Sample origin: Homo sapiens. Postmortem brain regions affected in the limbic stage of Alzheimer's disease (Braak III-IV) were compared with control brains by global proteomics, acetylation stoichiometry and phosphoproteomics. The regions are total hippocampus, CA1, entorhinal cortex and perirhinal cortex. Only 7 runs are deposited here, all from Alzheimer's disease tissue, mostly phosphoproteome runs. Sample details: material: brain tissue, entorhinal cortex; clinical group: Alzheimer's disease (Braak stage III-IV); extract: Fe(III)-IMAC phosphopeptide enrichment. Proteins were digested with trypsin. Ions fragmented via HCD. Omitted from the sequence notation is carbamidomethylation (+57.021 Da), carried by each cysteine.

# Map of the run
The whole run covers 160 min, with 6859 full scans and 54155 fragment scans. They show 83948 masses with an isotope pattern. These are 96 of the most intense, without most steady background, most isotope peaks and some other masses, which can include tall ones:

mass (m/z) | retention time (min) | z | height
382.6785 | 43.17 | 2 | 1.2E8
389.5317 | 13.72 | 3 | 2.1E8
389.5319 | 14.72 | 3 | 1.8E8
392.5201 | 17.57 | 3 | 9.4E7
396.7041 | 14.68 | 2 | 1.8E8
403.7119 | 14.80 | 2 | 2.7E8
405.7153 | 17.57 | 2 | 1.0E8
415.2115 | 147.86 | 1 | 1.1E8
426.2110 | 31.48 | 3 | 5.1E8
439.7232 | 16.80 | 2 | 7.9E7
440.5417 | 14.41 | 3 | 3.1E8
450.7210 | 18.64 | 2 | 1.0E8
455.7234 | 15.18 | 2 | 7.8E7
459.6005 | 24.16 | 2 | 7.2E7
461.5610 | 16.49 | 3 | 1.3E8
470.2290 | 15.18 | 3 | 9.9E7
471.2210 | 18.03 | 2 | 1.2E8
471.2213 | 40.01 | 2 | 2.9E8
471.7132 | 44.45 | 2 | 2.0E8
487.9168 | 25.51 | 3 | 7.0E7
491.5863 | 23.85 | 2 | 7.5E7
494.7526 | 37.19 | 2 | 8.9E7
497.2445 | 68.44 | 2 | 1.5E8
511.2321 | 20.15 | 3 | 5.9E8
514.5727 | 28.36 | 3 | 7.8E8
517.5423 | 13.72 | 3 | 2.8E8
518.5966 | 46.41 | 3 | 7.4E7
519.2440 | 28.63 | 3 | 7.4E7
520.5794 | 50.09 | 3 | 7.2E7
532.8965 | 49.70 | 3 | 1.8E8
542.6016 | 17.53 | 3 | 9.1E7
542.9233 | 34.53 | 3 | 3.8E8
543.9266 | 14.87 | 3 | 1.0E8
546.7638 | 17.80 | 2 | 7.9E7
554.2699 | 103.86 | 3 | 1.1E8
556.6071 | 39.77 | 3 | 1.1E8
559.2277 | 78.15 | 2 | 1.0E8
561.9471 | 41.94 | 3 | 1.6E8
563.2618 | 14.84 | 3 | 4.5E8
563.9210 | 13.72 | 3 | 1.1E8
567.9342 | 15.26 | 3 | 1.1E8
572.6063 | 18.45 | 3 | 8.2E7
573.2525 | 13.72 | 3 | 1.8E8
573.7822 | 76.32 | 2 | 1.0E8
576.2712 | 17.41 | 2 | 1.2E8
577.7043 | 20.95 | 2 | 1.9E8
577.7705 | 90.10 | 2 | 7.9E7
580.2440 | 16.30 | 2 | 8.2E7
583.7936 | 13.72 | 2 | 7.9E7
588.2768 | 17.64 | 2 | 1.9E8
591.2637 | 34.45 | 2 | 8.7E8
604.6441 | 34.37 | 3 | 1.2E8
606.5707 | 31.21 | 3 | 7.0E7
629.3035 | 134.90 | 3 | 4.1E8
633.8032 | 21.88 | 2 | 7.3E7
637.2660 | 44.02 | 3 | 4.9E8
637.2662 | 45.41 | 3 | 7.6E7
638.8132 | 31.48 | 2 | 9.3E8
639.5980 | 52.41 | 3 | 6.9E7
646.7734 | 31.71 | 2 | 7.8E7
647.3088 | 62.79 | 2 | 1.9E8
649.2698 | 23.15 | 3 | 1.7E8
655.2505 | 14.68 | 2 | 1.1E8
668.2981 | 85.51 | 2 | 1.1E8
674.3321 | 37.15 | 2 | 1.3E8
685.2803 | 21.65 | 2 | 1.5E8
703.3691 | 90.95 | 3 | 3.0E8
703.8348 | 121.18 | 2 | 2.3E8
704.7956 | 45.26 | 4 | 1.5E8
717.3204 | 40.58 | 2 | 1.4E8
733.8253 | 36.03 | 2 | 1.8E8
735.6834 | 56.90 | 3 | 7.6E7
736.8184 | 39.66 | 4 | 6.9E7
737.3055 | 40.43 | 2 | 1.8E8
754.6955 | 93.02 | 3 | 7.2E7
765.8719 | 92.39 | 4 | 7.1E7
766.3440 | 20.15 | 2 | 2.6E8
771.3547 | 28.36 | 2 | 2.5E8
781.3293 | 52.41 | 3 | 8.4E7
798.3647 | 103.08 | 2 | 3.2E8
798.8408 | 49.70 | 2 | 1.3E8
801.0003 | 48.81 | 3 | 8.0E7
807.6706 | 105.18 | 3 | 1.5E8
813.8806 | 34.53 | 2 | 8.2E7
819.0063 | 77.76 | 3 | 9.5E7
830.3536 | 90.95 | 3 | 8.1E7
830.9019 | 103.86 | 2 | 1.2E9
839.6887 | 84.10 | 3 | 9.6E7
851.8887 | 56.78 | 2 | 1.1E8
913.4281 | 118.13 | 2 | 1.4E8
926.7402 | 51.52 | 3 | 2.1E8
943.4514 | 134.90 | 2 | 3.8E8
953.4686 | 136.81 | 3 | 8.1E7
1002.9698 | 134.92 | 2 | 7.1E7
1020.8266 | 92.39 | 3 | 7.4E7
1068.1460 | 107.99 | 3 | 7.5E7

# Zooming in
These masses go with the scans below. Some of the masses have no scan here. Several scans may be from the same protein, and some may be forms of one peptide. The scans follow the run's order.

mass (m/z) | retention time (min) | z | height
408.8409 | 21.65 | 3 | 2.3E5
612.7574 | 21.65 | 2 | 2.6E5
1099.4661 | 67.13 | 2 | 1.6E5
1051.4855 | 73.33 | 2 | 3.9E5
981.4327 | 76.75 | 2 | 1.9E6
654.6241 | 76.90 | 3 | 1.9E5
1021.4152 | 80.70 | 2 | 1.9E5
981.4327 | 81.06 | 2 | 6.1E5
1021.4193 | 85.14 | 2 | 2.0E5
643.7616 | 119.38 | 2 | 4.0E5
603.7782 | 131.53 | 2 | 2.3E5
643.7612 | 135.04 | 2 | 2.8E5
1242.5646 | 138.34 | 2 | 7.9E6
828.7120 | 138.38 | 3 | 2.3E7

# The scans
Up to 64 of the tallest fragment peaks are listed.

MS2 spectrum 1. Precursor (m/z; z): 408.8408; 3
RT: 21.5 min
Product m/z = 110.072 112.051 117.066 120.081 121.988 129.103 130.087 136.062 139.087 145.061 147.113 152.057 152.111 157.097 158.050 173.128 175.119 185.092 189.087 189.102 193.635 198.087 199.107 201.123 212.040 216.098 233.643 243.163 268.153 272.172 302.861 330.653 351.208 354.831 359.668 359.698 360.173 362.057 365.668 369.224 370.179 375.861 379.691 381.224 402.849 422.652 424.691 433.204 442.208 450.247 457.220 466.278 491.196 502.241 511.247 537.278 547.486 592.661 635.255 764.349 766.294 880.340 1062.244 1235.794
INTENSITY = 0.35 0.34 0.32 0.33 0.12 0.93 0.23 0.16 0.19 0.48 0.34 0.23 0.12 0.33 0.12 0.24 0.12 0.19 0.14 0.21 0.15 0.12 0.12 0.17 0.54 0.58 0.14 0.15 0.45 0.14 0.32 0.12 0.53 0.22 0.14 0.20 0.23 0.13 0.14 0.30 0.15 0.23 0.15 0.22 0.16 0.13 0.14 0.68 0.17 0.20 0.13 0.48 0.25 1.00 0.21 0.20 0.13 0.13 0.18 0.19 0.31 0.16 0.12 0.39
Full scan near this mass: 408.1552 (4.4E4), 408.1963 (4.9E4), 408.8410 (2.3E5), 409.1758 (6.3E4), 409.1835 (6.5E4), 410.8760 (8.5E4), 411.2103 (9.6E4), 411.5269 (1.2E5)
Call: SGVTNMSS[Phospho]PHK, probability 0.95
Source protein: TBC1 domain family member 13 (TBC1D13, Q9NVG8)
Annotated peaks: y1-H2O+ at 129.103; b2+ at 145.061; Imm-H at 110.072; y1+ at 147.113; a2+ at 117.066; y6+ at 766.294; y8++ at 491.196; y1-NH3+ at 130.087; y3+ at 381.224; y4-H3PO4+ at 450.247; y5-H3PO4+ at 537.278; y5+ at 635.255; y8-H3PO4++ at 442.208; y7+ at 880.340

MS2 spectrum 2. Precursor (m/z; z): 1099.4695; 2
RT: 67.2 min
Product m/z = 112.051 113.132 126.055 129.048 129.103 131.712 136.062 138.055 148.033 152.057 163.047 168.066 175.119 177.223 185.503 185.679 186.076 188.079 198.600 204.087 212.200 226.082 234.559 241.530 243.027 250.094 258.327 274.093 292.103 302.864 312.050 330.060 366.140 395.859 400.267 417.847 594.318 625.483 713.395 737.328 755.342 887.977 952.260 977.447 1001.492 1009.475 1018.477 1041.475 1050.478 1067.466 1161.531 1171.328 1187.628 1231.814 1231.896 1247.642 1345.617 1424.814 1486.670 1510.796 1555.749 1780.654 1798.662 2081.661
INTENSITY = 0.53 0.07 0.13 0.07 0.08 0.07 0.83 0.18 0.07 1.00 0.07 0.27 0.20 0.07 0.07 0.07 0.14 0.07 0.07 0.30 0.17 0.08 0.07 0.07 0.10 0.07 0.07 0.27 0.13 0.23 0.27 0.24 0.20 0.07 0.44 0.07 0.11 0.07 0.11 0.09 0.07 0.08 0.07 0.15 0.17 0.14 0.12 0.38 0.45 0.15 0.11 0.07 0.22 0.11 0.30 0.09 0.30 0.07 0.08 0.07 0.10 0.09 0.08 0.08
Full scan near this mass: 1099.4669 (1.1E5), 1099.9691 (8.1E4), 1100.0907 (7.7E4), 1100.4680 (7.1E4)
Call: M[Oxidation]GPS[Phospho]SSPIPSPSPS[Phospho]PTDPKR, probability 0.40 / M[Oxidation]GPSS[Phospho]SPIPSPSPS[Phospho]PTDPKR, probability 0.25 / M[Oxidation]GPSSS[Phospho]PIPSPSPS[Phospho]PTDPKR, probability 0.20
These differ only in where the modification sits.
Source protein: Protein kinase C gamma type (PRKCG, P05129)
Annotated peaks, taking the likeliest candidate: parent-H3PO4++ at 1050.478; y3+ at 400.267; y12+ at 1345.617; y1+ at 175.119; parent-CH4SO++ at 1067.466; y8+ at 977.447; y6+ at 713.395; y10+ at 1161.531; y14+ at 1555.749; b17-H2O+ at 1780.654; y12-H3PO4+ at 1247.642; b17+ at 1798.662; b8-H3PO4+ at 755.342

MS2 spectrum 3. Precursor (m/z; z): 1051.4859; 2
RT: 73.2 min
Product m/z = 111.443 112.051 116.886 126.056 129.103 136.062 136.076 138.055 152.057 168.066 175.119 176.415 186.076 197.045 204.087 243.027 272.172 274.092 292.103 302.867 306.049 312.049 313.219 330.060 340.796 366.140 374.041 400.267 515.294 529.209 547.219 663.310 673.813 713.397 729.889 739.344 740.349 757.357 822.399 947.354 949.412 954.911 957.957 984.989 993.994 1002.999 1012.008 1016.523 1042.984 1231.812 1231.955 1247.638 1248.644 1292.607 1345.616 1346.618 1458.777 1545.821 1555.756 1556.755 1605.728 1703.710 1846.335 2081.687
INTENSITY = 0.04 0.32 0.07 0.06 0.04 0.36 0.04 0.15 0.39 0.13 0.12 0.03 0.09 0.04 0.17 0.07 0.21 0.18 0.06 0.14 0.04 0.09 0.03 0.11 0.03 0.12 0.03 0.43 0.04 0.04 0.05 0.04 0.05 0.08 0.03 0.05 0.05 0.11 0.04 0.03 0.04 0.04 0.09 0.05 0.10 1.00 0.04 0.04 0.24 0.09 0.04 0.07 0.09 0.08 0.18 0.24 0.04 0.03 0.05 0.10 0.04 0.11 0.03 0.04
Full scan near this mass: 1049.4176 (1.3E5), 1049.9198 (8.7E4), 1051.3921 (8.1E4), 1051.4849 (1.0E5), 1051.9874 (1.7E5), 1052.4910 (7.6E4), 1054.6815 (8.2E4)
Call: MGPSSSPIPSPSPS[Phospho]PTDPKR, probability 0.60 / MGPSSSPIPSPS[Phospho]PSPTDPKR, probability 0.20 / MGPSSSPIPS[Phospho]PSPSPTDPKR, probability 0.10
These differ only in where the modification sits.
Source protein: Protein kinase C gamma type (PRKCG, P05129)
Annotated peaks, taking the likeliest candidate: y3+ at 400.267; y12+ isotope at 1346.618; y12+ at 1345.616; y1+ at 175.119; b8+ at 757.357; y12-H3PO4+ isotope at 1248.644; y6+ at 713.397; y12-H3PO4+ at 1247.638; b8-H2O+ at 739.344; y14+ at 1555.756; b6+ at 547.219; y4+ at 515.294; b6-H2O+ at 529.209

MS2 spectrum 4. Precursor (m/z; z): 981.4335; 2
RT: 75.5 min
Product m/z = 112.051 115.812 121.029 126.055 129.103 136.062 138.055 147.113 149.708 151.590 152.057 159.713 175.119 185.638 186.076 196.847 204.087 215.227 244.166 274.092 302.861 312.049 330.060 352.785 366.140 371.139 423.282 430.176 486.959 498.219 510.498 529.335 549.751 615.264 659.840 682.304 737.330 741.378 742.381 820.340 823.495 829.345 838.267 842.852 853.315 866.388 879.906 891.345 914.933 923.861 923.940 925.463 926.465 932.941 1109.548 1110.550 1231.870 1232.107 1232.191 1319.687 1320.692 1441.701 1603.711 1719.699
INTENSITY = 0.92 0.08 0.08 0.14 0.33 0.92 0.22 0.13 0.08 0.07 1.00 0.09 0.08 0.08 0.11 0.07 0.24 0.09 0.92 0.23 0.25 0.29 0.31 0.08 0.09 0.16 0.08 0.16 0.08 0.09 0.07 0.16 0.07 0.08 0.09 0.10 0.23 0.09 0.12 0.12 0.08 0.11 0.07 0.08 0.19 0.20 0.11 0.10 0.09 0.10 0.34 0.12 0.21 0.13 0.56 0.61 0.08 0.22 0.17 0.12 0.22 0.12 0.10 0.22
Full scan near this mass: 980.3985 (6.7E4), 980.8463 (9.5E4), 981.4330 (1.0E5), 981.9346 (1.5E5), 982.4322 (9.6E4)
Call: M[Oxidation]GPSSS[Phospho]PIPSPSPSPTDPK, probability 0.60 / M[Oxidation]GPS[Phospho]SSPIPSPSPSPTDPK, probability 0.15 / M[Oxidation]GPSS[Phospho]SPIPSPSPSPTDPK, probability 0.10
These differ only in where the modification sits.
Source protein: Protein kinase C gamma type (PRKCG, P05129)
Annotated peaks, taking the likeliest candidate: y2+ at 244.166; y11+ isotope at 1110.550; y11+ at 1109.548; y1-H2O+ at 129.103; b8+ at 853.315; b4-H2O+ at 371.139; y1+ at 147.113; y9+ at 925.463; y13+ at 1319.687; y7+ at 741.378

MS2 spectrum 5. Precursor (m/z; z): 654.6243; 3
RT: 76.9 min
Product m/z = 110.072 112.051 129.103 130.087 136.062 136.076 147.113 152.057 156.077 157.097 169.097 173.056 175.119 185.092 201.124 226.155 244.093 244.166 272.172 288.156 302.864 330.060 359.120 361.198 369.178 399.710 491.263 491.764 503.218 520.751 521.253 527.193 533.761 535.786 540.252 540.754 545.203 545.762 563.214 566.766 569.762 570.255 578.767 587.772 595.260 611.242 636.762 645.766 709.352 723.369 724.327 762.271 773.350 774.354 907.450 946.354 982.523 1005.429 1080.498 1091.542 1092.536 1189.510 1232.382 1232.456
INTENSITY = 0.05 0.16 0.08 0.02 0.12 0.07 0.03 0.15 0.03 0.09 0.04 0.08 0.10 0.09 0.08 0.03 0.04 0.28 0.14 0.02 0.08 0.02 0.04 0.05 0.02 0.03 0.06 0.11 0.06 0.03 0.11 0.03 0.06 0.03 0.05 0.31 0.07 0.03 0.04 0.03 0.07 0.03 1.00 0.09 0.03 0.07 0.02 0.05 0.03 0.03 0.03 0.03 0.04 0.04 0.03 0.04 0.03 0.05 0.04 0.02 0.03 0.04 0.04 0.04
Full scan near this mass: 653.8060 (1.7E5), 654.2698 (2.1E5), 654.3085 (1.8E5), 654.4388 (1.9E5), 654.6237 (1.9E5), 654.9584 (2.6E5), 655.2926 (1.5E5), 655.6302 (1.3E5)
Call: M[Oxidation]GPSSSPIPSPSPS[Phospho]PTDPK, probability 0.55 / M[Oxidation]GPSSSPIPSPS[Phospho]PSPTDPK, probability 0.25 / M[Oxidation]GPSSSPIPSPSPSPT[Phospho]DPK, probability 0.15
These differ only in where the modification sits.
Source protein: Protein kinase C gamma type (PRKCG, P05129)
Annotated peaks, taking the likeliest candidate: y2+ at 244.166; y1-H2O+ at 129.103; b6-H2O+ at 545.203; y9++ at 503.218; y9+ at 1005.429; b6+ at 563.214; b8+ at 773.350; y11+ at 1189.510; y1+ at 147.113; y9-H3PO4+ at 907.450; y7-H3PO4+ at 723.369; y2-H2O+ at 226.155; y11++ at 595.260; b8-CH4SO+ at 709.352; y11-H3PO4+ isotope at 1092.536; y11-H3PO4+ at 1091.542; y1-NH3+ at 130.087

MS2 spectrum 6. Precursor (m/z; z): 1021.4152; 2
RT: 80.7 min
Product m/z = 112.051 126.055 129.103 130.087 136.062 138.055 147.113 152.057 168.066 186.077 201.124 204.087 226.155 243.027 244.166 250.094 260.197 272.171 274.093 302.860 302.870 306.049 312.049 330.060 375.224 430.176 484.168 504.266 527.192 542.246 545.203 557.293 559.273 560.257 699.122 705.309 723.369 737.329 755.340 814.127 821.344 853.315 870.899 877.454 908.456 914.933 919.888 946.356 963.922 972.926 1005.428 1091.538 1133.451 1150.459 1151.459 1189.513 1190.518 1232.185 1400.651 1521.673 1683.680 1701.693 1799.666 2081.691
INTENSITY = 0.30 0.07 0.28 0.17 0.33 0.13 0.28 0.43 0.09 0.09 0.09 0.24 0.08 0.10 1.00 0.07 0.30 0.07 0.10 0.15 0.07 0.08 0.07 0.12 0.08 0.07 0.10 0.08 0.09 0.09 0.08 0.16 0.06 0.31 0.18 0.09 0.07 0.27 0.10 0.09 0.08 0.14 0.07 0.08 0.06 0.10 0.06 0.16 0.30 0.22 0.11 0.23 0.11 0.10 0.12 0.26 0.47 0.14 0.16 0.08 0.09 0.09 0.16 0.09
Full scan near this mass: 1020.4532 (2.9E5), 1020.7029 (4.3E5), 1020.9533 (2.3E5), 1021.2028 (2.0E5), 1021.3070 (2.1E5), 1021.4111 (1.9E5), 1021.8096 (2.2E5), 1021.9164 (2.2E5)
Call: M[Oxidation]GPSSS[Phospho]PIPSPSPS[Phospho]PTDPK, probability 0.60 / M[Oxidation]GPSS[Phospho]SPIPSPSPS[Phospho]PTDPK, probability 0.15 / M[Oxidation]GPS[Phospho]SSPIPSPSPS[Phospho]PTDPK, probability 0.10
These differ only in where the modification sits.
Source protein: Protein kinase C gamma type (PRKCG, P05129)
Annotated peaks, taking the likeliest candidate: y2+ at 244.166; y1+ at 147.113; y1-H2O+ at 129.103; y11+ at 1189.513; y11-H3PO4+ at 1091.538; y1-NH3+ at 130.087; y5+ at 557.293; b8+ at 853.315; y9+ at 1005.428; b8-H3PO4+ at 755.340; y2-H2O+ at 226.155; b6-H3PO4+ at 545.203; y7+ at 821.344; y7-H3PO4+ at 723.369

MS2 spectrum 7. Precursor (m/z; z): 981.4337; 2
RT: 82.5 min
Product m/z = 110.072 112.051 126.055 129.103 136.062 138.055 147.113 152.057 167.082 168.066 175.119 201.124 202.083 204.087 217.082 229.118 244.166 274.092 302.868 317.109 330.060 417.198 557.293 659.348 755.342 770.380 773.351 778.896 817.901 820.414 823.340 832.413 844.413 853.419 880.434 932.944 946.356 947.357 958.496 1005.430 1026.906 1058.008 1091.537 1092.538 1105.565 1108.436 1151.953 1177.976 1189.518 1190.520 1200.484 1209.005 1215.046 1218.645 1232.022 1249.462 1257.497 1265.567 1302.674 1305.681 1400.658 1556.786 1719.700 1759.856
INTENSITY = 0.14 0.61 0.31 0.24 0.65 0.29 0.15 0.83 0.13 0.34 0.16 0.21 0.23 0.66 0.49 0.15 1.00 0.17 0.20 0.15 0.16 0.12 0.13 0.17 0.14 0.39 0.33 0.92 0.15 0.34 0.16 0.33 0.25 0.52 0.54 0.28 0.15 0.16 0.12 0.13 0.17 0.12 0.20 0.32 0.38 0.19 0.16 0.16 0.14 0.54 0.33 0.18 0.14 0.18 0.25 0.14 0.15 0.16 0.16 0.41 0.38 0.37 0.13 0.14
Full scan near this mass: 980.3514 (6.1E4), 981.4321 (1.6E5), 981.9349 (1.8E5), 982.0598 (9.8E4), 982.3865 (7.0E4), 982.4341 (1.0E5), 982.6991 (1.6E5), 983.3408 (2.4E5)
Call: M[Oxidation]GPSSSPIPSPSPS[Phospho]PTDPK, probability 0.70 / M[Oxidation]GPSSSPIPSPS[Phospho]PSPTDPK, probability 0.15
These differ only in where the modification sits.
Source protein: Protein kinase C gamma type (PRKCG, P05129)
Annotated peaks, taking the likeliest candidate: y2+ at 244.166; b8+ at 773.351; y1-H2O+ at 129.103; y11-H3PO4+ at 1091.537; y1+ at 147.113; b8-H2O+ at 755.342; y11+ at 1189.518; y9+ at 1005.430; y5+ at 557.293

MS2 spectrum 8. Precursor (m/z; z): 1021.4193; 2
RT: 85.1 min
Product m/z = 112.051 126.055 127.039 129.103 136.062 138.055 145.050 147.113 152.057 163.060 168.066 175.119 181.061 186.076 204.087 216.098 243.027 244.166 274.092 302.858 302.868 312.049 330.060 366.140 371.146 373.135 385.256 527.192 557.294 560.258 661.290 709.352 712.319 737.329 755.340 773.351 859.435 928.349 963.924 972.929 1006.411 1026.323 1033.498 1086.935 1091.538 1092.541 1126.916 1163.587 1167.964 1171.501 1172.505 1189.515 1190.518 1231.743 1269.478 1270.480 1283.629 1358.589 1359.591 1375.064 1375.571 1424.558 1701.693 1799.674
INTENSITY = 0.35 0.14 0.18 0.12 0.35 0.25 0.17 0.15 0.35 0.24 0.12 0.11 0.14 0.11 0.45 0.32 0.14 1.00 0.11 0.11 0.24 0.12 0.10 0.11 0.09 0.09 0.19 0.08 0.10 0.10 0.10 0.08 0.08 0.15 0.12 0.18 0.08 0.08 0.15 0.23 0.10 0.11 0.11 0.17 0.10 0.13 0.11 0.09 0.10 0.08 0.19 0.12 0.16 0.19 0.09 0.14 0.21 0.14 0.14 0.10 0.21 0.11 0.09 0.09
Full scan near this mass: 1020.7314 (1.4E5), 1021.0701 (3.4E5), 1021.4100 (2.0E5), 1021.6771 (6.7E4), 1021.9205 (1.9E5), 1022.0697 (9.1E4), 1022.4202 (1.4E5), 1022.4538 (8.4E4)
Call: M[Oxidation]GPSSS[Phospho]PIPSPSPS[Phospho]PTDPK, probability 0.20 / M[Oxidation]GPSSS[Phospho]PIPSPS[Phospho]PSPTDPK, probability 0.10
These differ only in where the modification sits.
Source protein: Protein kinase C gamma type (PRKCG, P05129), if the peptide is right
Annotated peaks, taking the likeliest candidate: y2+ at 244.166; y11-NH3+ at 1172.505; y11+ isotope at 1190.518; y1+ at 147.113; y11-H3PO4+ isotope at 1092.541; b8-H3PO4+ at 755.340; y1-H2O+ at 129.103; y11+ at 1189.515; y5+ at 557.294; y11-H3PO4+ at 1091.538; b4-H2O+ at 371.146; y11-H2O+ at 1171.501

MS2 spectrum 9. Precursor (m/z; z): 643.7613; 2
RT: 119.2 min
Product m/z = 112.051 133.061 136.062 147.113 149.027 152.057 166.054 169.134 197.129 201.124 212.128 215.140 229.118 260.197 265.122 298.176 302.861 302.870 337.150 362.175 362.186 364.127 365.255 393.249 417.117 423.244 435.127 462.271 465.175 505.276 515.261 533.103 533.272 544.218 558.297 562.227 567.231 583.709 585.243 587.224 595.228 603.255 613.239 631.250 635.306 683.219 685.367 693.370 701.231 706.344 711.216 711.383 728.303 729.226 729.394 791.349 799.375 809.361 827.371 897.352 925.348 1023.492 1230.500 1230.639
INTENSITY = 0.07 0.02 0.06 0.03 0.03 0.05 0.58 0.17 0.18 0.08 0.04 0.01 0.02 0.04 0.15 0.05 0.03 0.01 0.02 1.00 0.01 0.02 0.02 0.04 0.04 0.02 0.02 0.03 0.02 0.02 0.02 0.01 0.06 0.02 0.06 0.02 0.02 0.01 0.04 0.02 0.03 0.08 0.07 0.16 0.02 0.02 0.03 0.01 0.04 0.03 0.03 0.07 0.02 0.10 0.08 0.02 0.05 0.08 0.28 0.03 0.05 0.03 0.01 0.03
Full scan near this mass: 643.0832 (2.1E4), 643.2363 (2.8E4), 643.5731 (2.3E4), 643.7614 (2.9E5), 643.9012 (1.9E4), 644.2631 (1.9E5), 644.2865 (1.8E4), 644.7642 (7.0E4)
Call: S[Phospho]PTS[Phospho]PVPVPVM[Oxidation], probability 0.75 / SPT[Phospho]S[Phospho]PVPVPVM[Oxidation], probability 0.15 / S[Phospho]PT[Phospho]SPVPVPVM[Oxidation], probability 0.10
These differ only in where the modification sits.
Source protein: Protein kinase C gamma type (PRKCG, P05129)
Annotated peaks, taking the likeliest candidate: y3+ at 362.175; y1+ at 166.054; b8-H3PO4+ at 827.371; int. PV at 197.129; int. PV-CO at 169.134; b6-H3PO4+ at 631.250; y2+ at 265.122; b6+ at 729.226; y2-CH4SO+ at 201.124; y5+ at 558.297; y3-CH4SO+ at 298.176; b8+ at 925.348; a6+ at 701.231; int. PVPV at 393.249; a8+ at 897.352; b10-H3PO4+ at 1023.492; b6-H2O+ at 711.216; b4-H3PO4+ at 435.127; int. S[Phospho]PV at 364.127; b7-H3PO4+ at 728.303; int. TS[Phospho]PV at 465.175; int. PTS[Phospho]PV at 562.227; b4+ at 533.103

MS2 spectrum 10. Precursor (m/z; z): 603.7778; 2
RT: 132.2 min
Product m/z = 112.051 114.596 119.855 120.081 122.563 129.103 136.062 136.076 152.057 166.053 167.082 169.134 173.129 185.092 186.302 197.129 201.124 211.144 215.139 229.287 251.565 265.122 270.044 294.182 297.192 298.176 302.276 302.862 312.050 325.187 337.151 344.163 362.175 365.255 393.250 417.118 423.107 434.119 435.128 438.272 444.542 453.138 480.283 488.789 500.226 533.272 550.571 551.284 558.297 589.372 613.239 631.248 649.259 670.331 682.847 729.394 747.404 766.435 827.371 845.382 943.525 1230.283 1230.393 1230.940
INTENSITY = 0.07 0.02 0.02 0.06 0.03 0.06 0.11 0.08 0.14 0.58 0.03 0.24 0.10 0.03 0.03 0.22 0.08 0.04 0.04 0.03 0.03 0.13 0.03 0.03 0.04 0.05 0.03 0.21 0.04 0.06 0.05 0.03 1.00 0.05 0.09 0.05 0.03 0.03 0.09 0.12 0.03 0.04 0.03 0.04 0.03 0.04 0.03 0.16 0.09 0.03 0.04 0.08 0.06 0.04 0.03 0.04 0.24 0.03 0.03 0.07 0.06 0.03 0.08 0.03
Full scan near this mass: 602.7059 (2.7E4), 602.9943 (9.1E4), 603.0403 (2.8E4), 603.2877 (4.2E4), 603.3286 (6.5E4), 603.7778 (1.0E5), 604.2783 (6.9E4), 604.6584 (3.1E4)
Call: SPTS[Phospho]PVPVPVM[Oxidation], probability 0.85 / SPT[Phospho]SPVPVPVM[Oxidation], probability 0.10 / S[Phospho]PTSPVPVPVM[Oxidation], probability 0.05
These differ only in where the modification sits.
Source protein: Protein kinase C gamma type (PRKCG, P05129)
Annotated peaks, taking the likeliest candidate: y3+ at 362.175; y1+ at 166.053; int. PV-CO at 169.134; b8-H3PO4+ at 747.404; int. PV at 197.129; b6-H3PO4+ at 551.284; y2+ at 265.122; y5+ at 558.297; b4-H2O+ at 435.128; int. PVPV at 393.250; y2-CH4SO+ at 201.124; b6-H2O+ at 631.248; b8+ at 845.382; b10-H3PO4+ at 943.525; b6+ at 649.259; y3-CH4SO+ at 298.176; b4+ at 453.138; b8-H2O+ at 827.371; b2-H2O+ at 167.082; b2+ at 185.092; int. PVPVPV at 589.372; int. PVP at 294.182; y3-H2O+ at 344.163

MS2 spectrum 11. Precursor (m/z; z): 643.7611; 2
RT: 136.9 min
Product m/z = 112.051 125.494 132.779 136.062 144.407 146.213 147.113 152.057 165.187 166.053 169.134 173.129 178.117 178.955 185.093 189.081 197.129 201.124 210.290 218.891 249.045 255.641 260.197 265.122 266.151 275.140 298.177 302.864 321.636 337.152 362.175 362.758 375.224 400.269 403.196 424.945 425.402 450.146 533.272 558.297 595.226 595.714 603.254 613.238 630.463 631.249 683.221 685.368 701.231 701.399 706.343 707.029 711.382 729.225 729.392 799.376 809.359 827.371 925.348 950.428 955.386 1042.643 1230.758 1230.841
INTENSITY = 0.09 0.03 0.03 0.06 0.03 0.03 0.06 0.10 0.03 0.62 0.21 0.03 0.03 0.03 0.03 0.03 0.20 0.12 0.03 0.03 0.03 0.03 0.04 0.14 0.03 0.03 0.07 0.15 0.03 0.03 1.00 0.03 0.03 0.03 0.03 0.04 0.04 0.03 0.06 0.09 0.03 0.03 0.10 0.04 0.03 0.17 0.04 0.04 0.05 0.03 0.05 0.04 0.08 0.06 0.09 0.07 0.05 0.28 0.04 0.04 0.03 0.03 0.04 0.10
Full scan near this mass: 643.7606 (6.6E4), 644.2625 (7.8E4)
Against scan 10, the neutral mass is about 79.97 Da heavier. Shared peaks include that scan's b2+, y1+, y2+, y3+ and y5+. Moved by the same mass: scan 10's b6+ to 729.225, b8+ to 925.348.
Call: SPT[Phospho]S[Phospho]PVPVPVM[Oxidation], probability 0.65 / S[Phospho]PTS[Phospho]PVPVPVM[Oxidation], probability 0.30
These differ only in where the modification sits.
Source protein: Protein kinase C gamma type (PRKCG, P05129)
Annotated peaks, taking the likeliest candidate: y3+ at 362.175; y1+ at 166.053; b8-H3PO4+ at 827.371; int. PV-CO at 169.134; int. PV at 197.129; b6-H3PO4+ at 631.249; y2+ at 265.122; y2-CH4SO+ at 201.124; y5+ at 558.297; y3-CH4SO+ at 298.177; b6+ at 729.225; a6+ at 701.231; b8+ at 925.348; b2+ at 185.093

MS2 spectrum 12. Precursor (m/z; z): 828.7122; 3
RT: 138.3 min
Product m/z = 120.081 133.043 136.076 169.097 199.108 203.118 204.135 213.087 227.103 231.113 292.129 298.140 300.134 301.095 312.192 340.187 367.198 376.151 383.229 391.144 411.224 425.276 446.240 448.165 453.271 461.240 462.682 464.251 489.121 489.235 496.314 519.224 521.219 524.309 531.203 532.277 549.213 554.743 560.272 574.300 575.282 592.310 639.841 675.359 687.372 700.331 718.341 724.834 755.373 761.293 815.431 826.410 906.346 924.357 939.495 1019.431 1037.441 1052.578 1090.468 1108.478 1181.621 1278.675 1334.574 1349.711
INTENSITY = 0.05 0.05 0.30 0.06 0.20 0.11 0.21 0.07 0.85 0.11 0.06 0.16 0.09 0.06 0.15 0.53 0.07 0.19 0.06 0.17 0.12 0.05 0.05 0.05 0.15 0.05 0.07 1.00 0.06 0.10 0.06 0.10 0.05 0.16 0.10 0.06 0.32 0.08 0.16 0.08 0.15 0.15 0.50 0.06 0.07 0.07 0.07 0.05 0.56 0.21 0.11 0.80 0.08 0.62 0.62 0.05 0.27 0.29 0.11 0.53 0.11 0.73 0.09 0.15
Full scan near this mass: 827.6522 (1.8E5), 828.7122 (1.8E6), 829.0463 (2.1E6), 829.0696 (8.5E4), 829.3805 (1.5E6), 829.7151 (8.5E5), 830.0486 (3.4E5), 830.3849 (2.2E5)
Call: T[Phospho]FCGTPDYIAPEIIAYQPYGK, probability 0.98
Source protein: Protein kinase C gamma type (PRKCG, P05129) (or a close relative)
Annotated peaks: y4+ at 464.251; int. PE at 227.103; y7+ at 826.410; y11+ at 1278.675; b8-H3PO4+ at 924.357; y8+ at 939.495; y6+ at 755.373; int. PEI at 340.187; b10-H3PO4+ at 1108.478; y11++ at 639.841; b5-H3PO4+ at 549.213; Imm-Y at 136.076; y9+ at 1052.578; b9-H3PO4+ at 1037.441; b7-H3PO4+ at 761.293; y2+ at 204.135; int. TP at 199.108; int. PDY at 376.151; b3-H3PO4+ at 391.144; int. PDYIA at 560.272; int. PEIIA at 524.309; int. APE at 298.140; y5+ at 592.310; y5-NH3+ at 575.282; int. PEII at 453.271; y12+ at 1349.711; int. IAPE at 411.224; b2-H3PO4+ at 231.113; y10+ at 1181.621; int. PDYI at 489.235; b12-H3PO4+ at 1334.574; int. PD at 213.087; int. PEIIAY at 687.372; y3+ at 367.198; y12++ at 675.359; b3+ at 489.121; int. YQ at 292.129; a2+ at 301.095; int. AP at 169.097; Imm-C(cam) at 133.043; b4-H3PO4+ at 448.165; y4-H2O+ at 446.240; Imm-F at 120.081

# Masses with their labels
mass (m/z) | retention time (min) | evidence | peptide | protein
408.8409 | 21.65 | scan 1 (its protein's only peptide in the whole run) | SGVTNMSS[Phospho]PHK | TBC1D13 (rests on one peptide)
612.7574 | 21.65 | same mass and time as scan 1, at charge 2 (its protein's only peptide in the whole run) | SGVTNMSS[Phospho]PHK | TBC1D13 (rests on one peptide)
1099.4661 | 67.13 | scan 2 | M[Oxidation]GPS[Phospho]SSPIPSPSPS[Phospho]PTDPKR (site uncertain) | PRKCG
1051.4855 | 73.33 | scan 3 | MGPSSSPIPSPSPS[Phospho]PTDPKR (site uncertain) | PRKCG
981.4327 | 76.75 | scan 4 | M[Oxidation]GPSSS[Phospho]PIPSPSPSPTDPK (site uncertain) | PRKCG
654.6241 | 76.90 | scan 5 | M[Oxidation]GPSSSPIPSPSPS[Phospho]PTDPK (site uncertain) | PRKCG
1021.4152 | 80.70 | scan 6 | M[Oxidation]GPSSS[Phospho]PIPSPSPS[Phospho]PTDPK (site uncertain) | PRKCG
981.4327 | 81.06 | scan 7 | M[Oxidation]GPSSSPIPSPSPS[Phospho]PTDPK (site uncertain) | PRKCG
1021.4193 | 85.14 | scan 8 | M[Oxidation]GPSSS[Phospho]PIPSPSPS[Phospho]PTDPK (only a guess) | PRKCG, if the peptide is right
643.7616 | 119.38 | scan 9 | S[Phospho]PTS[Phospho]PVPVPVM[Oxidation] (site uncertain) | PRKCG
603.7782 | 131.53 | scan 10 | SPTS[Phospho]PVPVPVM[Oxidation] (site uncertain) | PRKCG
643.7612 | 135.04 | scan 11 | SPT[Phospho]S[Phospho]PVPVPVM[Oxidation] (site uncertain) | PRKCG
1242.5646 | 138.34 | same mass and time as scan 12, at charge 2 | T[Phospho]FCGTPDYIAPEIIAYQPYGK | PRKCG (or a close relative)
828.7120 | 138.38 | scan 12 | T[Phospho]FCGTPDYIAPEIIAYQPYGK | PRKCG (or a close relative)

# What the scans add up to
- Scans 2, 3, 4, 5, 6, 7, 9, 10, 11 and 12: 4 peptides of Protein kinase C gamma type (PRKCG, P05129). These scans cover residues 317-336, 514-534 and 687-697 of its 697 residues. 1 of the peptides could also come from a close relative. Scan 8 may belong here too.